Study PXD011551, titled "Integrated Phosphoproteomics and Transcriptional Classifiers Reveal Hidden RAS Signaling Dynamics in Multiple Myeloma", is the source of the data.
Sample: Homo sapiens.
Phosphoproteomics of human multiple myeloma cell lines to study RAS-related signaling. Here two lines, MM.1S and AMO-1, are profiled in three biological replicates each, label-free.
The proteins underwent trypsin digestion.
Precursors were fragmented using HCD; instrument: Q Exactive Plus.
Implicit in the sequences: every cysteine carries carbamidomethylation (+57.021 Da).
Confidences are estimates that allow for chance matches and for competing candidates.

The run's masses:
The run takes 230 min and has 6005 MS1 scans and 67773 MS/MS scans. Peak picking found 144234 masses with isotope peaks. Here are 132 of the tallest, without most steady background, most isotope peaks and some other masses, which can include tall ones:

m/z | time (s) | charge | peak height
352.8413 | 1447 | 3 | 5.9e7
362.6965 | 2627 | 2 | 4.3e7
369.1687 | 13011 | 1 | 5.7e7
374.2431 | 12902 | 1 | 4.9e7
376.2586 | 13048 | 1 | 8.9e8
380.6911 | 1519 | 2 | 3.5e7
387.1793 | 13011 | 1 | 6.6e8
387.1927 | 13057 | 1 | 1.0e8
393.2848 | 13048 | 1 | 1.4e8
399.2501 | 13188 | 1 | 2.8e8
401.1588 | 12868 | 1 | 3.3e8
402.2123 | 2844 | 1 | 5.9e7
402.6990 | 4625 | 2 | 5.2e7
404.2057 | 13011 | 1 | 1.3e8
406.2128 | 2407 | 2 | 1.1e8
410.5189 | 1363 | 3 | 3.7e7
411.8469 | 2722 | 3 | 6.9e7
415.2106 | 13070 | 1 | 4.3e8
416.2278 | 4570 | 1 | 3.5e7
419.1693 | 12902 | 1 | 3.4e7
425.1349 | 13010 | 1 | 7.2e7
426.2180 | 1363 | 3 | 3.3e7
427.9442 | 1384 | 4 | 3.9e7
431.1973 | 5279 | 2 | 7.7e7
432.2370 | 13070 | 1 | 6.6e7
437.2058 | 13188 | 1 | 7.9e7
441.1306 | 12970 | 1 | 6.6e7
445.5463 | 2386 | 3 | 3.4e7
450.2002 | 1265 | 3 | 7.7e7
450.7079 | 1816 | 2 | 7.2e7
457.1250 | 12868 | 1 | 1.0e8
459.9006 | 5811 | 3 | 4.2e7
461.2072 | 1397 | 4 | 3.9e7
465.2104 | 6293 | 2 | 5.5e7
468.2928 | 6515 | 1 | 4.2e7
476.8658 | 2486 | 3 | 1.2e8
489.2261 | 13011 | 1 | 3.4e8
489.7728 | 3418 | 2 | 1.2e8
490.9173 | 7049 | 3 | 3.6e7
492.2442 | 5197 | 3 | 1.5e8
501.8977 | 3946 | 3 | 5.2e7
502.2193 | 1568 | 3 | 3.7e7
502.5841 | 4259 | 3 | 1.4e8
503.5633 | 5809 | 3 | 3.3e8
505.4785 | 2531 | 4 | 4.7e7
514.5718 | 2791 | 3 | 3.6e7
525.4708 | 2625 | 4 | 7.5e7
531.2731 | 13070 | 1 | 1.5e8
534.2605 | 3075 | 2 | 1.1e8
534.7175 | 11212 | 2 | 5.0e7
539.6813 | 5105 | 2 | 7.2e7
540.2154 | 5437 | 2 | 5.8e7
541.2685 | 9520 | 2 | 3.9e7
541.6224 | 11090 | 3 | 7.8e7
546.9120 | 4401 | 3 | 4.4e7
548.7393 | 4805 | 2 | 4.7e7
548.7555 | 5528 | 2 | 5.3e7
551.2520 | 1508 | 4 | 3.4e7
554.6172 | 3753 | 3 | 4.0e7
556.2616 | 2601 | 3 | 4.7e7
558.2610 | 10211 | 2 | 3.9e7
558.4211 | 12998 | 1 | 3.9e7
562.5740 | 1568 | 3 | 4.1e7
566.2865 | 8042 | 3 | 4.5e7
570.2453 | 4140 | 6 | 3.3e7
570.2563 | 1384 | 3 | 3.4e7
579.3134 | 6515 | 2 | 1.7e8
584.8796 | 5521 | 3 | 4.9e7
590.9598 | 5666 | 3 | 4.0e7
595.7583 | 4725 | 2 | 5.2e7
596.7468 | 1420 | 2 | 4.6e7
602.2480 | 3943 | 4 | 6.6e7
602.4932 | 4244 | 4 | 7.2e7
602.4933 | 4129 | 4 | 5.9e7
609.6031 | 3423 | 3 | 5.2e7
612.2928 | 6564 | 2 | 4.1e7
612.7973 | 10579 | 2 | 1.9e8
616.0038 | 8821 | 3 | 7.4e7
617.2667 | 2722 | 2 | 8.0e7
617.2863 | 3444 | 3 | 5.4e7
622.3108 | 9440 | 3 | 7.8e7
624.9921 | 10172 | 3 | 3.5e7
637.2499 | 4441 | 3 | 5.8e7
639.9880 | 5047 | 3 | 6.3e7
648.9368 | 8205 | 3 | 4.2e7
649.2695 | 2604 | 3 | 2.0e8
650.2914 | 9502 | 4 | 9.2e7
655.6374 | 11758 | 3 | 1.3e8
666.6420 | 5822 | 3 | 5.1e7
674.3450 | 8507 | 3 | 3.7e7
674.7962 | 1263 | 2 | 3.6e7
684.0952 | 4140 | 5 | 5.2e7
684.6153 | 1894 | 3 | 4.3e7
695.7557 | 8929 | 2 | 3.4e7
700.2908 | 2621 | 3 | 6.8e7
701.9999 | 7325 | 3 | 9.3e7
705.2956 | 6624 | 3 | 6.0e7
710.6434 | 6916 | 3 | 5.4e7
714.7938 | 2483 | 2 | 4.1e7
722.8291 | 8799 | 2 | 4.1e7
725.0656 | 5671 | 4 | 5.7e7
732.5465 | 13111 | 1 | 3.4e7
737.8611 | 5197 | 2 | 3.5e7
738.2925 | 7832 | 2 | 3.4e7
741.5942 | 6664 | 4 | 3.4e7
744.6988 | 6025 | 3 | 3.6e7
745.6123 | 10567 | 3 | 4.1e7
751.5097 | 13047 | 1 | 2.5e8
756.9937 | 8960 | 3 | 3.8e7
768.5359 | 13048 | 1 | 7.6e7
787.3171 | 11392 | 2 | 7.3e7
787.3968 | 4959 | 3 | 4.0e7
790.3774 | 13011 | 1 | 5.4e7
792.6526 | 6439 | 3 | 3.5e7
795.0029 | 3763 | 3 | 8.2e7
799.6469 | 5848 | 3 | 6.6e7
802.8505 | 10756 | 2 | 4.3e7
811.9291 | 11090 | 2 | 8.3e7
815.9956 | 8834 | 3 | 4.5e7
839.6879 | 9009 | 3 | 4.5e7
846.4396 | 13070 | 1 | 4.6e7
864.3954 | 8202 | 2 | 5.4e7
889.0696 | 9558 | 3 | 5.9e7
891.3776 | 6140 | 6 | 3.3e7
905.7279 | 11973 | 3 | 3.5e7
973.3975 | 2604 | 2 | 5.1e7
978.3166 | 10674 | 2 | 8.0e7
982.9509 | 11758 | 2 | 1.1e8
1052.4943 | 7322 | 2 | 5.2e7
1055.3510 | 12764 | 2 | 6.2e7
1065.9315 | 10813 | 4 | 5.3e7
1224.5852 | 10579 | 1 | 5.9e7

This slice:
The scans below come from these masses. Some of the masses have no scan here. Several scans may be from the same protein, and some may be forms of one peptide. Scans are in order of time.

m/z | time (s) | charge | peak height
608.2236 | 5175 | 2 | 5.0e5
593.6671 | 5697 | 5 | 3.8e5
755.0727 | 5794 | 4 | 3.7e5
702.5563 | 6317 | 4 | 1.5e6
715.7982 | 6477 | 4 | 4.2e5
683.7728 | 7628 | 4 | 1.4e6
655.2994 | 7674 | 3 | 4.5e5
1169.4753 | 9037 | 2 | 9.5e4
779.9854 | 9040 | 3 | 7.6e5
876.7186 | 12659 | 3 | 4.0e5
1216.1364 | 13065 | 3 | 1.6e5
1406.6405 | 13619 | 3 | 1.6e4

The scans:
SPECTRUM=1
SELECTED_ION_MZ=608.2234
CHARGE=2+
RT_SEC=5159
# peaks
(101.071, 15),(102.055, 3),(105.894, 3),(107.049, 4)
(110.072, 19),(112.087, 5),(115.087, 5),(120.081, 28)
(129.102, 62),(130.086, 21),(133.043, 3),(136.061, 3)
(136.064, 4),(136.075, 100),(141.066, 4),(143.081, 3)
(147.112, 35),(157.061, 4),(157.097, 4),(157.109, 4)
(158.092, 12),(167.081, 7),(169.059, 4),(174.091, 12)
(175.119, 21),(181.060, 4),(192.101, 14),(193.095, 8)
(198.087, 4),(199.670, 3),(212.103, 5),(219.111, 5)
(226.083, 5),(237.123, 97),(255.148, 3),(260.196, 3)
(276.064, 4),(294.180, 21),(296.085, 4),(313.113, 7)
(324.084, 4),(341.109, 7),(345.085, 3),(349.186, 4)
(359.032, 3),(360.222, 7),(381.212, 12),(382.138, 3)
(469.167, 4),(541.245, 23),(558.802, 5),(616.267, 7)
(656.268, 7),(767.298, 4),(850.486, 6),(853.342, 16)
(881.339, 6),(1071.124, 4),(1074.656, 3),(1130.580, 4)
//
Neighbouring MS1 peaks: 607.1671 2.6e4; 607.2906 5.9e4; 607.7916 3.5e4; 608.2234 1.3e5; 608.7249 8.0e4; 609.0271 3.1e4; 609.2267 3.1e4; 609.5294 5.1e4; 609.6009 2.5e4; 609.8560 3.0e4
Suggested sequence: TYS(ph)QDCSFK
Posterior probability: 75%
Other possibilities: T(ph)YSQDCSFK [10%]; TY(ph)SQDCSFK [10%]
The fragments leave the site open.
From: Protein polybromo-1 (PBRM1, Q86U86)
Interpreted peaks for the leading candidate:
imm(Q) 101.07
imm(F) 120.08
y1-H2O 129.10
y1-NH3 130.09
imm(C(cam)) 133.04
imm(Y) 136.08
y1 147.11
a2 237.12
internal-DC 276.06
y2 294.18
y3 381.21
y4 541.25
y5 656.27
y6-NH3 767.30
y7-H3PO4 853.34

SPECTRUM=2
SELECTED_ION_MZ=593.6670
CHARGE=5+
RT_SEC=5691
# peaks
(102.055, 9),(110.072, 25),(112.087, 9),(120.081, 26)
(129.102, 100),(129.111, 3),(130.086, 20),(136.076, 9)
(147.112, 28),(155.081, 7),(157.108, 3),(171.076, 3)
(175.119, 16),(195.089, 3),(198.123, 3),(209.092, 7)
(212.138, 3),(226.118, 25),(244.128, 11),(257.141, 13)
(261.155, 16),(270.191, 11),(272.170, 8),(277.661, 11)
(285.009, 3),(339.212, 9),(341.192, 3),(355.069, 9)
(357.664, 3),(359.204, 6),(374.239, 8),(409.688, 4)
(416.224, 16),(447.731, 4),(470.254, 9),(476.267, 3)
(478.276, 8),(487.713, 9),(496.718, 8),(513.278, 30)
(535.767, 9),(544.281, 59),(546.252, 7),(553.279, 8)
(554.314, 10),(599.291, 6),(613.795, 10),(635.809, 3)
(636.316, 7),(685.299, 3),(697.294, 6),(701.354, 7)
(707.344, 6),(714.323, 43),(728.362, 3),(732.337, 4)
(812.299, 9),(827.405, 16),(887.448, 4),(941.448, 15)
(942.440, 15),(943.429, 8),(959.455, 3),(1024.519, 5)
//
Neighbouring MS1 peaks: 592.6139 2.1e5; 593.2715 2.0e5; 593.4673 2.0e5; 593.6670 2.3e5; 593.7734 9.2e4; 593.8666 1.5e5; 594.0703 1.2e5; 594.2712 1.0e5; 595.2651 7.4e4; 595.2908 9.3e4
Suggested sequence: RRATS(ph)PSSSVSGDFDDGHHSVSTPGPSR picked at isotope +1
Posterior probability: 65%
Other possibilities: RRAT(ph)SPSSSVSGDFDDGHHSVSTPGPSR picked at isotope +1 [10%]
The fragments leave the site open.
From: Protein polybromo-1 (PBRM1, Q86U86), if the peptide is right
Interpreted peaks for the leading candidate:
imm(H) 110.07
imm(R-NH3) 112.09
imm(F) 120.08
a1 129.11
b2++ 157.11
y1 175.12
internal-VSG-H2O 226.12
internal-VSG 244.13
y5++ 257.14
b5-H3PO4++ 277.66
y3-H2O 341.19
y3 359.20
b7-H2O++ 409.69
y4 416.22
b9-H2O++ 496.72
y5 513.28
b10-H2O++ 546.25
b5-H3PO4 554.31
b13-H3PO4++ 635.81
b13-H3PO4++ iso1 636.32
y7 701.35
y9 887.45
y10 1024.52

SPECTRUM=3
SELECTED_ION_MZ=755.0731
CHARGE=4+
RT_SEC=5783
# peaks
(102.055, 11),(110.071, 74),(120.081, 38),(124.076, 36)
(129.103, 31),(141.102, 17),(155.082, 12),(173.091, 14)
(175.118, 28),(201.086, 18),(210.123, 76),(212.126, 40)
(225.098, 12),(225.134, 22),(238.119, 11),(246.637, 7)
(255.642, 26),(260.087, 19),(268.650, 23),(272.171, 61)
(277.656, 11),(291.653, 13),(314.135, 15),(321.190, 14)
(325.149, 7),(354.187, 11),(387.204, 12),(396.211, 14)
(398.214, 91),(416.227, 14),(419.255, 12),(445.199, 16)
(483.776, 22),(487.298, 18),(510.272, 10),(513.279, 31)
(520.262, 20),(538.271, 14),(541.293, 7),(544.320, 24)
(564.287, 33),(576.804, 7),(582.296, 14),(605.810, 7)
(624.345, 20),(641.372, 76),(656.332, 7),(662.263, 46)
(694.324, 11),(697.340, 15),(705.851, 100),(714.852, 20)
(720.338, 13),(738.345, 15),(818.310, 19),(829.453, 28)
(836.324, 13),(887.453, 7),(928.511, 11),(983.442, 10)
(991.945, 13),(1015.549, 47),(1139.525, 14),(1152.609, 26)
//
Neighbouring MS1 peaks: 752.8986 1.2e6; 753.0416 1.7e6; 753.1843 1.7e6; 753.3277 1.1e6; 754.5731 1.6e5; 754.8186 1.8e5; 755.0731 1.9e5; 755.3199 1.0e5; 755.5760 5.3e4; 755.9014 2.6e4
Suggested sequence: RATSPS(ph)S(ph)SVSGDFDDGHHSVSTPGPSRK picked at isotope +2
Posterior probability: 25%
Other possibilities: RATSPS(ph)SS(ph)VSGDFDDGHHSVSTPGPSRK picked at isotope +2 [15%]; RATS(ph)PSS(ph)SVSGDFDDGHHSVSTPGPSRK picked at isotope +2 [15%]; RATS(ph)PSSS(ph)VSGDFDDGHHSVSTPGPSRK picked at isotope +2 [10%]
The fragments leave the site open.
From: Protein polybromo-1 (PBRM1, Q86U86), if the peptide is right
Interpreted peaks for the leading candidate:
imm(H) 110.07
imm(F) 120.08
y1-H2O 129.10
internal-PG 155.08
internal-AT 173.09
internal-HS 225.10
internal-SGD 260.09
b6-H3PO4++ 291.65
y6++ 321.19
b4-H2O 398.21
b4 416.23
y4 487.30
b5 513.28
y5 544.32
y11++ 576.80
b6-H3PO4 582.30
y6-NH3 624.35
y6 641.37
b6-H2O 662.26
y8 829.45
b8-H3PO4 836.32
y9 928.51
y19-NH3++ 983.44
y19++ 991.95
y10 1015.55
y11 1152.61

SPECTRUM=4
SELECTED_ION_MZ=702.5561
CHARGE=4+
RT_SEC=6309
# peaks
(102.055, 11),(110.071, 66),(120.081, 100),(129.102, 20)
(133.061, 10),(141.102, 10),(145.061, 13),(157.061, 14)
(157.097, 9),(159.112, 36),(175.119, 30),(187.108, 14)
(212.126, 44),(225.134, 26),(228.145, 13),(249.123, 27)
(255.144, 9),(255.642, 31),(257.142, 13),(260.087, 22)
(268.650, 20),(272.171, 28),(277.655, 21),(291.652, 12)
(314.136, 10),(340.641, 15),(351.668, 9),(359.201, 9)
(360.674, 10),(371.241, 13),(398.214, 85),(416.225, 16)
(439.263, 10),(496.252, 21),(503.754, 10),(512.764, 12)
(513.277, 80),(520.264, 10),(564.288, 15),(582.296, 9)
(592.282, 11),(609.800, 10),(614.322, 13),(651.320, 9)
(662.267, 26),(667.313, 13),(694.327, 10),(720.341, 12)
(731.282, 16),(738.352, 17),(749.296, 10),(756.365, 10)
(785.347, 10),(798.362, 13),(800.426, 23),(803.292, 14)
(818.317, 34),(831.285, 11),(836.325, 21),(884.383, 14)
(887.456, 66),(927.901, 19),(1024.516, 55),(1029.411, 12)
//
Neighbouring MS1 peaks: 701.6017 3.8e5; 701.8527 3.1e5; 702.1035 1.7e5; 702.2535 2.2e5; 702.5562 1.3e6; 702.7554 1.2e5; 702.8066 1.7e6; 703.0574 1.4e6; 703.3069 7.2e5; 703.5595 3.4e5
Suggested sequence: RATS(ph)PSSSVSGDFDDGHHSVSTPGPSR
Posterior probability: 75%
Other possibilities: RAT(ph)SPSSSVSGDFDDGHHSVSTPGPSR [20%]
The fragments leave the site open.
From: Protein polybromo-1 (PBRM1, Q86U86)
Interpreted peaks for the leading candidate:
imm(H) 110.07
imm(F) 120.08
internal-SG 145.06
internal-SV-CO 159.11
y1 175.12
internal-SV 187.11
b2 228.15
y5++ 257.14
internal-SGD 260.09
b6-H3PO4++ 291.65
b6++ 340.64
y3 359.20
b4-H3PO4 398.21
y4 416.23
y5-NH3 496.25
y10-H2O++ 503.75
y10++ 512.76
y5 513.28
b6-H3PO4 582.30
y12++ 609.80
y6 614.32
b6-H2O 662.27
y13++ 667.31
b7-H2O 749.30
b8-H3PO4 756.37
y15++ 798.36
y8 800.43
b8-H2O 836.33
y17++ 884.38
y9 887.46
y18++ 927.90
y10 1024.52

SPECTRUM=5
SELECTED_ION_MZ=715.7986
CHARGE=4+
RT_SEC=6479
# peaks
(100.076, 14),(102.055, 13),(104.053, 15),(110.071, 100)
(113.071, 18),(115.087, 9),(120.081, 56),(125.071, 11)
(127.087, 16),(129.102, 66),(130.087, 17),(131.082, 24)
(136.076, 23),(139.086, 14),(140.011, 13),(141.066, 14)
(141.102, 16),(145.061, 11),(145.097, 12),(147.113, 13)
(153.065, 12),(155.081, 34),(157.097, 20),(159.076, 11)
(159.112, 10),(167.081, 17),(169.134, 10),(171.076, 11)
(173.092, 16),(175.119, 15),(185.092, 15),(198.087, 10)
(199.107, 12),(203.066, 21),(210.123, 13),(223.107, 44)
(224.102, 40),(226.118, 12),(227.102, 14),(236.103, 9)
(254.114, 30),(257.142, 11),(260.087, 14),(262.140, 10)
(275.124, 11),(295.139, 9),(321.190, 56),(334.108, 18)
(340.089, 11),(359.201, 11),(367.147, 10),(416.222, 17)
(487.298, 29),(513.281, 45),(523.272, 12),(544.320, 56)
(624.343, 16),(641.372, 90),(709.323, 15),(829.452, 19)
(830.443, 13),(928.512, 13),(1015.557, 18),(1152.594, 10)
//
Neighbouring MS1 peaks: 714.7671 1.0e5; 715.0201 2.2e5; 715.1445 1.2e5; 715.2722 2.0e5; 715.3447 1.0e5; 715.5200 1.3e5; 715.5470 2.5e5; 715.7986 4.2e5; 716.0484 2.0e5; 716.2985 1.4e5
Suggested sequence: ATS(ph)PSSSVS(ph)GDFDDGHHSVSTPGPSRK picked at isotope +1
Posterior probability: 25%
Other possibilities: ATS(ph)PSSS(ph)VSGDFDDGHHSVSTPGPSRK picked at isotope +1 [20%]; ATS(ph)PS(ph)SSVSGDFDDGHHSVSTPGPSRK picked at isotope +1 [15%]; ATS(ph)PSS(ph)SVSGDFDDGHHSVSTPGPSRK picked at isotope +1 [15%]
The fragments leave the site open.
From: Protein polybromo-1 (PBRM1, Q86U86), if the peptide is right
Interpreted peaks for the leading candidate:
imm(H) 110.07
imm(F) 120.08
y1-H2O 129.10
y1-NH3 130.09
a2 145.10
y1 147.11
b2-H2O 155.08
internal-PS-CO 157.10
internal-PS-H2O 167.08
b2 173.09
internal-PS 185.09
internal-TP 199.11
internal-HH 275.12
y6++ 321.19
b3 340.09
y4 487.30
y5 544.32
y6-NH3 624.34
y6 641.37
y8 829.45
y9 928.51
y10 1015.56

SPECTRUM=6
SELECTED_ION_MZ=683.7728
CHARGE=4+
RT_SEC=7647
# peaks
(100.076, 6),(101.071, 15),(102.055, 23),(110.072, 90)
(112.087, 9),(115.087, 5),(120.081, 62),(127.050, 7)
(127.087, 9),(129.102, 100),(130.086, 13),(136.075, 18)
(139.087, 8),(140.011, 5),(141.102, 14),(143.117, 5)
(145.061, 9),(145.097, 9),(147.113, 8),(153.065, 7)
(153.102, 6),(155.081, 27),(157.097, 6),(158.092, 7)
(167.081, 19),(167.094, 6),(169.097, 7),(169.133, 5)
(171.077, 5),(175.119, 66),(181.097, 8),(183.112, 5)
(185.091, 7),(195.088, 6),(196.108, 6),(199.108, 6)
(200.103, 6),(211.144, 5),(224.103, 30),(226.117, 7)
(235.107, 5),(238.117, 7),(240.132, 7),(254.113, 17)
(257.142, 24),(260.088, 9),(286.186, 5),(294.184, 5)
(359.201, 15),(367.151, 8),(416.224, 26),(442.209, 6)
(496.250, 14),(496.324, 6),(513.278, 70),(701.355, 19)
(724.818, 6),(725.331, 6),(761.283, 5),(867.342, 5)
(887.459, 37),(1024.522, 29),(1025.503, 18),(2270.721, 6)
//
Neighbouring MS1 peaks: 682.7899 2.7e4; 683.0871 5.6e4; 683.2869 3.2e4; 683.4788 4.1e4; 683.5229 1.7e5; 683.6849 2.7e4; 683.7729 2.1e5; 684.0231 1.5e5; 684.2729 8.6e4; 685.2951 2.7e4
Suggested sequence: AT(ph)S(ph)PSSSVSGDFDDGHHSVSTPGPSR picked at isotope +1
Posterior probability: 10%
Other possibilities: ATS(ph)PSSSVS(ph)GDFDDGHHSVSTPGPSR picked at isotope +1 [10%]; ATS(ph)PSSS(ph)VSGDFDDGHHSVSTPGPSR picked at isotope +1 [10%]; ATS(ph)PS(ph)SSVSGDFDDGHHSVSTPGPSR picked at isotope +1 [5%]
The fragments leave the site open.
From: Protein polybromo-1 (PBRM1, Q86U86), if the peptide is right
Interpreted peaks for the leading candidate:
imm(H) 110.07
imm(R-NH3) 112.09
imm(F) 120.08
internal-SG-H2O 127.05
internal-SG 145.06
b2-H3PO4 155.08
internal-PS-CO 157.10
y1-NH3 158.09
internal-PS-H2O 167.08
internal-GH-CO 167.09
y1 175.12
internal-TP-H2O 181.10
internal-PS 185.09
internal-GH 195.09
internal-TP 199.11
y4-NH3++ 200.10
y5++ 257.14
internal-SGD 260.09
y3 359.20
y4 416.22
y5-NH3 496.25
y5 513.28
y7 701.36
y14++ 724.82
y9 887.46
y10 1024.52

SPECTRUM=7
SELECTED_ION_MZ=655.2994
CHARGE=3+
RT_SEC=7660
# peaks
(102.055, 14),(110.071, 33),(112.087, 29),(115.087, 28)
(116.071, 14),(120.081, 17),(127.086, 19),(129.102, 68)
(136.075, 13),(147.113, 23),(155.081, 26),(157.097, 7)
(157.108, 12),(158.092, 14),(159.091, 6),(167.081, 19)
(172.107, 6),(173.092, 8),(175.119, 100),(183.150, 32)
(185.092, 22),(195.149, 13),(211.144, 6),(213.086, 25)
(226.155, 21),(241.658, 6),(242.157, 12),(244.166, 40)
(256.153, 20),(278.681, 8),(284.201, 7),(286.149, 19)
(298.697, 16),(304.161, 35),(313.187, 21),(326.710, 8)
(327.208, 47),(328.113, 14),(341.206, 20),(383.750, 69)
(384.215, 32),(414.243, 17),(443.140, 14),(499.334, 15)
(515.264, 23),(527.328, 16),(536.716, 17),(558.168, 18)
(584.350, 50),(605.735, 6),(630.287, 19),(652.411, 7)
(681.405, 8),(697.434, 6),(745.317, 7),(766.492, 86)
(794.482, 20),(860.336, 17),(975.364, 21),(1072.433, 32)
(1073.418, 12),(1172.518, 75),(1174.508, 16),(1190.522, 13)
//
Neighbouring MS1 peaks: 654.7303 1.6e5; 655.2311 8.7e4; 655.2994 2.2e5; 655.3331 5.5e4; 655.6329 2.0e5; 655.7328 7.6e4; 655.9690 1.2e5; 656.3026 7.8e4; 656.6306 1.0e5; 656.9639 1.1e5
Suggested sequence: RKELGPLPDDDDMAS(ph)PK
Posterior probability: 99%
From: Protein polybromo-1 (PBRM1, Q86U86)
Interpreted peaks:
imm(E) 102.06
imm(R-NH3) 112.09
y1-H2O 129.10
y1 147.11
y3-H3PO4++ 157.10
y2-H2O 226.16
y2 244.17
y3-H3PO4 313.19
internal-PDD 328.11
b6++ 341.21
b3 414.24
internal-PDDD 443.14
a4 499.33
y5-H3PO4 515.26
b4 527.33
y10-H3PO4++ 536.72
internal-PDDDD 558.17
b5 584.35
y6-H3PO4 630.29
b6 681.41
y7-H3PO4 745.32
a7 766.49
b7 794.48
y8-H3PO4 860.34
y9-H3PO4 975.36
y10-H3PO4 1072.43

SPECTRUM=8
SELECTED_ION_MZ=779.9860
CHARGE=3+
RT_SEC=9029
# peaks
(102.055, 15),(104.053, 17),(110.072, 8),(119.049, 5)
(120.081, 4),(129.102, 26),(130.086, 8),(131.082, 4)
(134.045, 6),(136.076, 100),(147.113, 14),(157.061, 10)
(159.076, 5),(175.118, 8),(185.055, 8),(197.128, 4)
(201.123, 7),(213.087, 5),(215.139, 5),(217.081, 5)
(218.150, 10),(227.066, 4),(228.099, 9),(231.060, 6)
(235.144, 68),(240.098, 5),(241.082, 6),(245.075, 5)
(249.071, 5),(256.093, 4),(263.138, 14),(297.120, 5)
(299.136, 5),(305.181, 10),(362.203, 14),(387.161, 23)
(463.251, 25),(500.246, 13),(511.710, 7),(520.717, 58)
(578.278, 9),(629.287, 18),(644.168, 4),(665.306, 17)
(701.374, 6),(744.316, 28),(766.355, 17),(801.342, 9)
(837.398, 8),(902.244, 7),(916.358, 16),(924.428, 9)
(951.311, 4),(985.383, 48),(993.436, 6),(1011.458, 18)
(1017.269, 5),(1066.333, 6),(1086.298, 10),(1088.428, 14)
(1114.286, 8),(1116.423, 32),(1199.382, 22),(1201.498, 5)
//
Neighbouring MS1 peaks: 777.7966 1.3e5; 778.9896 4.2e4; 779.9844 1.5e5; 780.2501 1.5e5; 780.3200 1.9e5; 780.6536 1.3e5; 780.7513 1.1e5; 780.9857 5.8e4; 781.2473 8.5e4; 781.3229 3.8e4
Suggested sequence: RDDIEDGDS(ph)MISSATSDTGSAK
Posterior probability: 99%
From: Protein polybromo-1 (PBRM1, Q86U86)
Interpreted peaks:
imm(E) 102.06
imm(M) 104.05
y1-H2O 129.10
y1-NH3 130.09
internal-SA-CO 131.08
y1 147.11
internal-SA 159.08
y2-NH3 201.12
internal-DT 217.08
y2 218.15
internal-ED-H2O 227.07
internal-DD 231.06
internal-ED 245.08
y3 305.18
y4 362.20
b3 387.16
y5 463.25
b4 500.25
y6 578.28
b5 629.29
y7 665.31
b6 744.32
y8 766.36
b7 801.34
y9 837.40
b8 916.36
y10 924.43
b9-H3PO4 985.38
y11 1011.46
b9-NH3 1066.33
b10-H3PO4 1116.42

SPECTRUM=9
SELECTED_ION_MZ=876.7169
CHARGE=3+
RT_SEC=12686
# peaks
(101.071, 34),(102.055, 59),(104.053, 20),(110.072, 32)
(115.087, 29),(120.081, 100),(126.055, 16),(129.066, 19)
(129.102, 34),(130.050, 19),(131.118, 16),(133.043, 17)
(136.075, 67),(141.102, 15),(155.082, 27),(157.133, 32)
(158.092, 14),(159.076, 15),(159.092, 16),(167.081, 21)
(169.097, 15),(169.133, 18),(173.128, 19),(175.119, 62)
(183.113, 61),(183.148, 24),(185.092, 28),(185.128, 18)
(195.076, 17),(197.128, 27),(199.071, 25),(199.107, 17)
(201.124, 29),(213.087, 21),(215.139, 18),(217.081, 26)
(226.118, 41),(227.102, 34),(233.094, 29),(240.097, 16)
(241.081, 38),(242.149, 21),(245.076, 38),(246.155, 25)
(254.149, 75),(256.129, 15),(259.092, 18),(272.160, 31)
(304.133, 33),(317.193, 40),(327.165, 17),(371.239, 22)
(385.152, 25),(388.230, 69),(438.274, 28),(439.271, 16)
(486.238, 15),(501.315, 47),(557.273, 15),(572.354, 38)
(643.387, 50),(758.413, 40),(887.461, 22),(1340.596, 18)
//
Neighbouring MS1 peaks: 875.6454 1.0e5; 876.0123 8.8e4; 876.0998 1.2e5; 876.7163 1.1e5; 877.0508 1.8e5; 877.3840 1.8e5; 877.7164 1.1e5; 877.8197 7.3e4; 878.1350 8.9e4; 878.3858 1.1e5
Suggested sequence: LSAITMALQYGS(ph)ES(ph)EEDAALAAAR
Posterior probability: 50%
Other possibilities: LSAIT(ph)MALQYGSES(ph)EEDAALAAAR [15%]; LSAITMALQY(ph)GSES(ph)EEDAALAAAR [10%]; LSAIT(ph)MALQYGS(ph)ESEEDAALAAAR [5%]
The fragments leave the site open.
From: Protein polybromo-1 (PBRM1, Q86U86)
Interpreted peaks for the leading candidate:
imm(Q) 101.07
imm(E) 102.06
imm(M) 104.05
imm(Y) 136.08
y1-NH3 158.09
a2 173.13
y1 175.12
b2-H2O 183.11
b2 201.12
y2 246.16
b3-H2O 254.15
b3 272.16
internal-TMA 304.13
y3 317.19
y4 388.23
y5 501.32
y6 572.35
y7 643.39
y8 758.41
y9 887.46

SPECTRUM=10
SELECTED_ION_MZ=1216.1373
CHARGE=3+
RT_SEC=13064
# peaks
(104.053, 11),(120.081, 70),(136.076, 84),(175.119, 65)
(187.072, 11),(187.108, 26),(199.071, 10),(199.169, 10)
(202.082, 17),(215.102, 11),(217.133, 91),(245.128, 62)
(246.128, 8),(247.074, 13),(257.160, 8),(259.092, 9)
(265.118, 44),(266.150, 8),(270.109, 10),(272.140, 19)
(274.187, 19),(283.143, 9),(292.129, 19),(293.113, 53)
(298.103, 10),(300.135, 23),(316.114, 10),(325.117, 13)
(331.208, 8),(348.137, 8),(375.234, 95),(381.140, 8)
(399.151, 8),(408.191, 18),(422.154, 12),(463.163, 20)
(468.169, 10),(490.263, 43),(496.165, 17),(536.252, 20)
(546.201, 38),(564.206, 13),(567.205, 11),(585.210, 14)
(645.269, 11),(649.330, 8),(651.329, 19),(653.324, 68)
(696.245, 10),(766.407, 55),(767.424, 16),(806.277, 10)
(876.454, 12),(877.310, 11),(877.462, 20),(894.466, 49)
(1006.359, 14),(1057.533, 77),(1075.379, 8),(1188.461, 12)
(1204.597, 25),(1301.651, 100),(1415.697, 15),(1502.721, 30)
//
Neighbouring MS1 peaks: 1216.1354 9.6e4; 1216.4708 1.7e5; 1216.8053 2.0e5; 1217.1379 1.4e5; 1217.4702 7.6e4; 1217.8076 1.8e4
Suggested sequence: YEEGES(ph)EAES(ph)ITS(ph)FMDVSNPFYQLYDTVR
Posterior probability: 40%
Other possibilities: YEEGES(ph)EAESIT(ph)S(ph)FMDVSNPFYQLYDTVR [25%]; YEEGES(ph)EAES(ph)IT(ph)SFMDVSNPFYQLYDTVR [15%]; YEEGESEAES(ph)IT(ph)S(ph)FMDVSNPFYQLYDTVR [5%]
The fragments leave the site open.
From: Protein polybromo-1 (PBRM1, Q86U86)
Interpreted peaks for the leading candidate:
imm(M) 104.05
imm(F) 120.08
imm(Y) 136.08
y1 175.12
internal-EG 187.07
internal-VS 187.11
internal-SN 202.08
internal-DV 215.10
internal-PF-CO 217.13
internal-PF 245.13
internal-MD 247.07
y2-NH3 257.16
internal-EE 259.09
a2 265.12
y2 274.19
internal-YQ 292.13
b2 293.11
internal-EEG-H2O 298.10
internal-EEG 316.11
y3 375.23
internal-PFY 408.19
b3 422.15
y4 490.26
internal-PFYQ 536.25
internal-PFYQL 649.33
y10++ 651.33
y5 653.32
y6 766.41
b7-H3PO4 806.28
y7-H2O 876.45
y7 894.47
b9-H3PO4 1006.36
y8 1057.53
y9 1204.60
y10 1301.65
y11 1415.70
y12 1502.72

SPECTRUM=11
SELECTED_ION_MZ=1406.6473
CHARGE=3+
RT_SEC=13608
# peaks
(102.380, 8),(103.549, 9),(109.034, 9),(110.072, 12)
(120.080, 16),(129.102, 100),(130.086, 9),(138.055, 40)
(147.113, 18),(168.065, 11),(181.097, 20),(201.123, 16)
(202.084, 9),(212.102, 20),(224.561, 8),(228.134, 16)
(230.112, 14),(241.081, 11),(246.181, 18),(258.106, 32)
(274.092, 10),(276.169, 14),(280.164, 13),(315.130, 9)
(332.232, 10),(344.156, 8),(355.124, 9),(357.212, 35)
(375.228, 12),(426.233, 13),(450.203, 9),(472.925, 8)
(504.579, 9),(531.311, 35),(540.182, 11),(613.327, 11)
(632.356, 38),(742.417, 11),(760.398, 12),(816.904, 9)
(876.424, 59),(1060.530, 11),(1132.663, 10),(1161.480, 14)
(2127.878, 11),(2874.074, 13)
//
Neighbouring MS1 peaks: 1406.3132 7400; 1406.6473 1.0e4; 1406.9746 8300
Suggested sequence: FKVQGEAVSNIQENTQT(ph)PTVQEESEEEEVDETGVEVK picked at isotope +2
Posterior probability: 45%
Other possibilities: FKVQGEAVSNIQENTQTPTVQEES(ph)EEEEVDETGVEVK picked at isotope +2 [25%]; FKVQGEAVSNIQENTQTPT(ph)VQEESEEEEVDETGVEVK picked at isotope +2 [10%]; FKVQGEAVSNIQENT(ph)QTPTVQEESEEEEVDETGVEVK picked at isotope +2 [5%]
The fragments leave the site open.
From: Nascent polypeptide-associated complex subunit alpha (NACA, Q13765)
Interpreted peaks for the leading candidate:
imm(F) 120.08
y1-H2O 129.10
y1-NH3 130.09
y1 147.11
y2 246.18
internal-GEA 258.11
b2 276.17
internal-QGE 315.13
internal-NTQ 344.16
y3-H2O 357.21
y3 375.23
internal-PTVQ 426.23
y5 531.31
y6 632.36
b7 760.40
y8 876.42
b10 1060.53

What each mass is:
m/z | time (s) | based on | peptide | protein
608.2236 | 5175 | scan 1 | TYS(ph)QDCSFK (site uncertain) | PBRM1
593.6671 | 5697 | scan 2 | RRATS(ph)PSSSVSGDFDDGHHSVSTPGPSR picked at isotope +1 (uncertain) | PBRM1, if the peptide is right
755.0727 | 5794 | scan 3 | RATSPS(ph)S(ph)SVSGDFDDGHHSVSTPGPSRK picked at isotope +2 (only a guess) | PBRM1, if the peptide is right
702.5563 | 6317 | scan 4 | RATS(ph)PSSSVSGDFDDGHHSVSTPGPSR (site uncertain) | PBRM1
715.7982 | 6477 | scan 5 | ATS(ph)PSSSVS(ph)GDFDDGHHSVSTPGPSRK picked at isotope +1 (only a guess) | PBRM1, if the peptide is right
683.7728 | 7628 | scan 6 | AT(ph)S(ph)PSSSVSGDFDDGHHSVSTPGPSR picked at isotope +1 (only a guess) | PBRM1, if the peptide is right
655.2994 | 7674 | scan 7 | RKELGPLPDDDDMAS(ph)PK | PBRM1
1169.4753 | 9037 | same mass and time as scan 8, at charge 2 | RDDIEDGDS(ph)MISSATSDTGSAK | PBRM1
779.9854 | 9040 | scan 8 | RDDIEDGDS(ph)MISSATSDTGSAK | PBRM1
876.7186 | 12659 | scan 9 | LSAITMALQYGS(ph)ES(ph)EEDAALAAAR (site uncertain) | PBRM1
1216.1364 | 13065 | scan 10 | YEEGES(ph)EAES(ph)ITS(ph)FMDVSNPFYQLYDTVR (site uncertain) | PBRM1
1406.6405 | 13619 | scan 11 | FKVQGEAVSNIQENTQT(ph)PTVQEESEEEEVDETGVEVK picked at isotope +2 (site uncertain) | NACA

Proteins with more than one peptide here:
- Scans 1, 4, 7, 8, 9 and 10: 6 peptides of Protein polybromo-1 (PBRM1, Q86U86). These scans cover residues 7-33, 342-394, 490-511, 622-638 and 946-954 of its 1689 residues. Scans 2, 3, 5 and 6 may belong here too.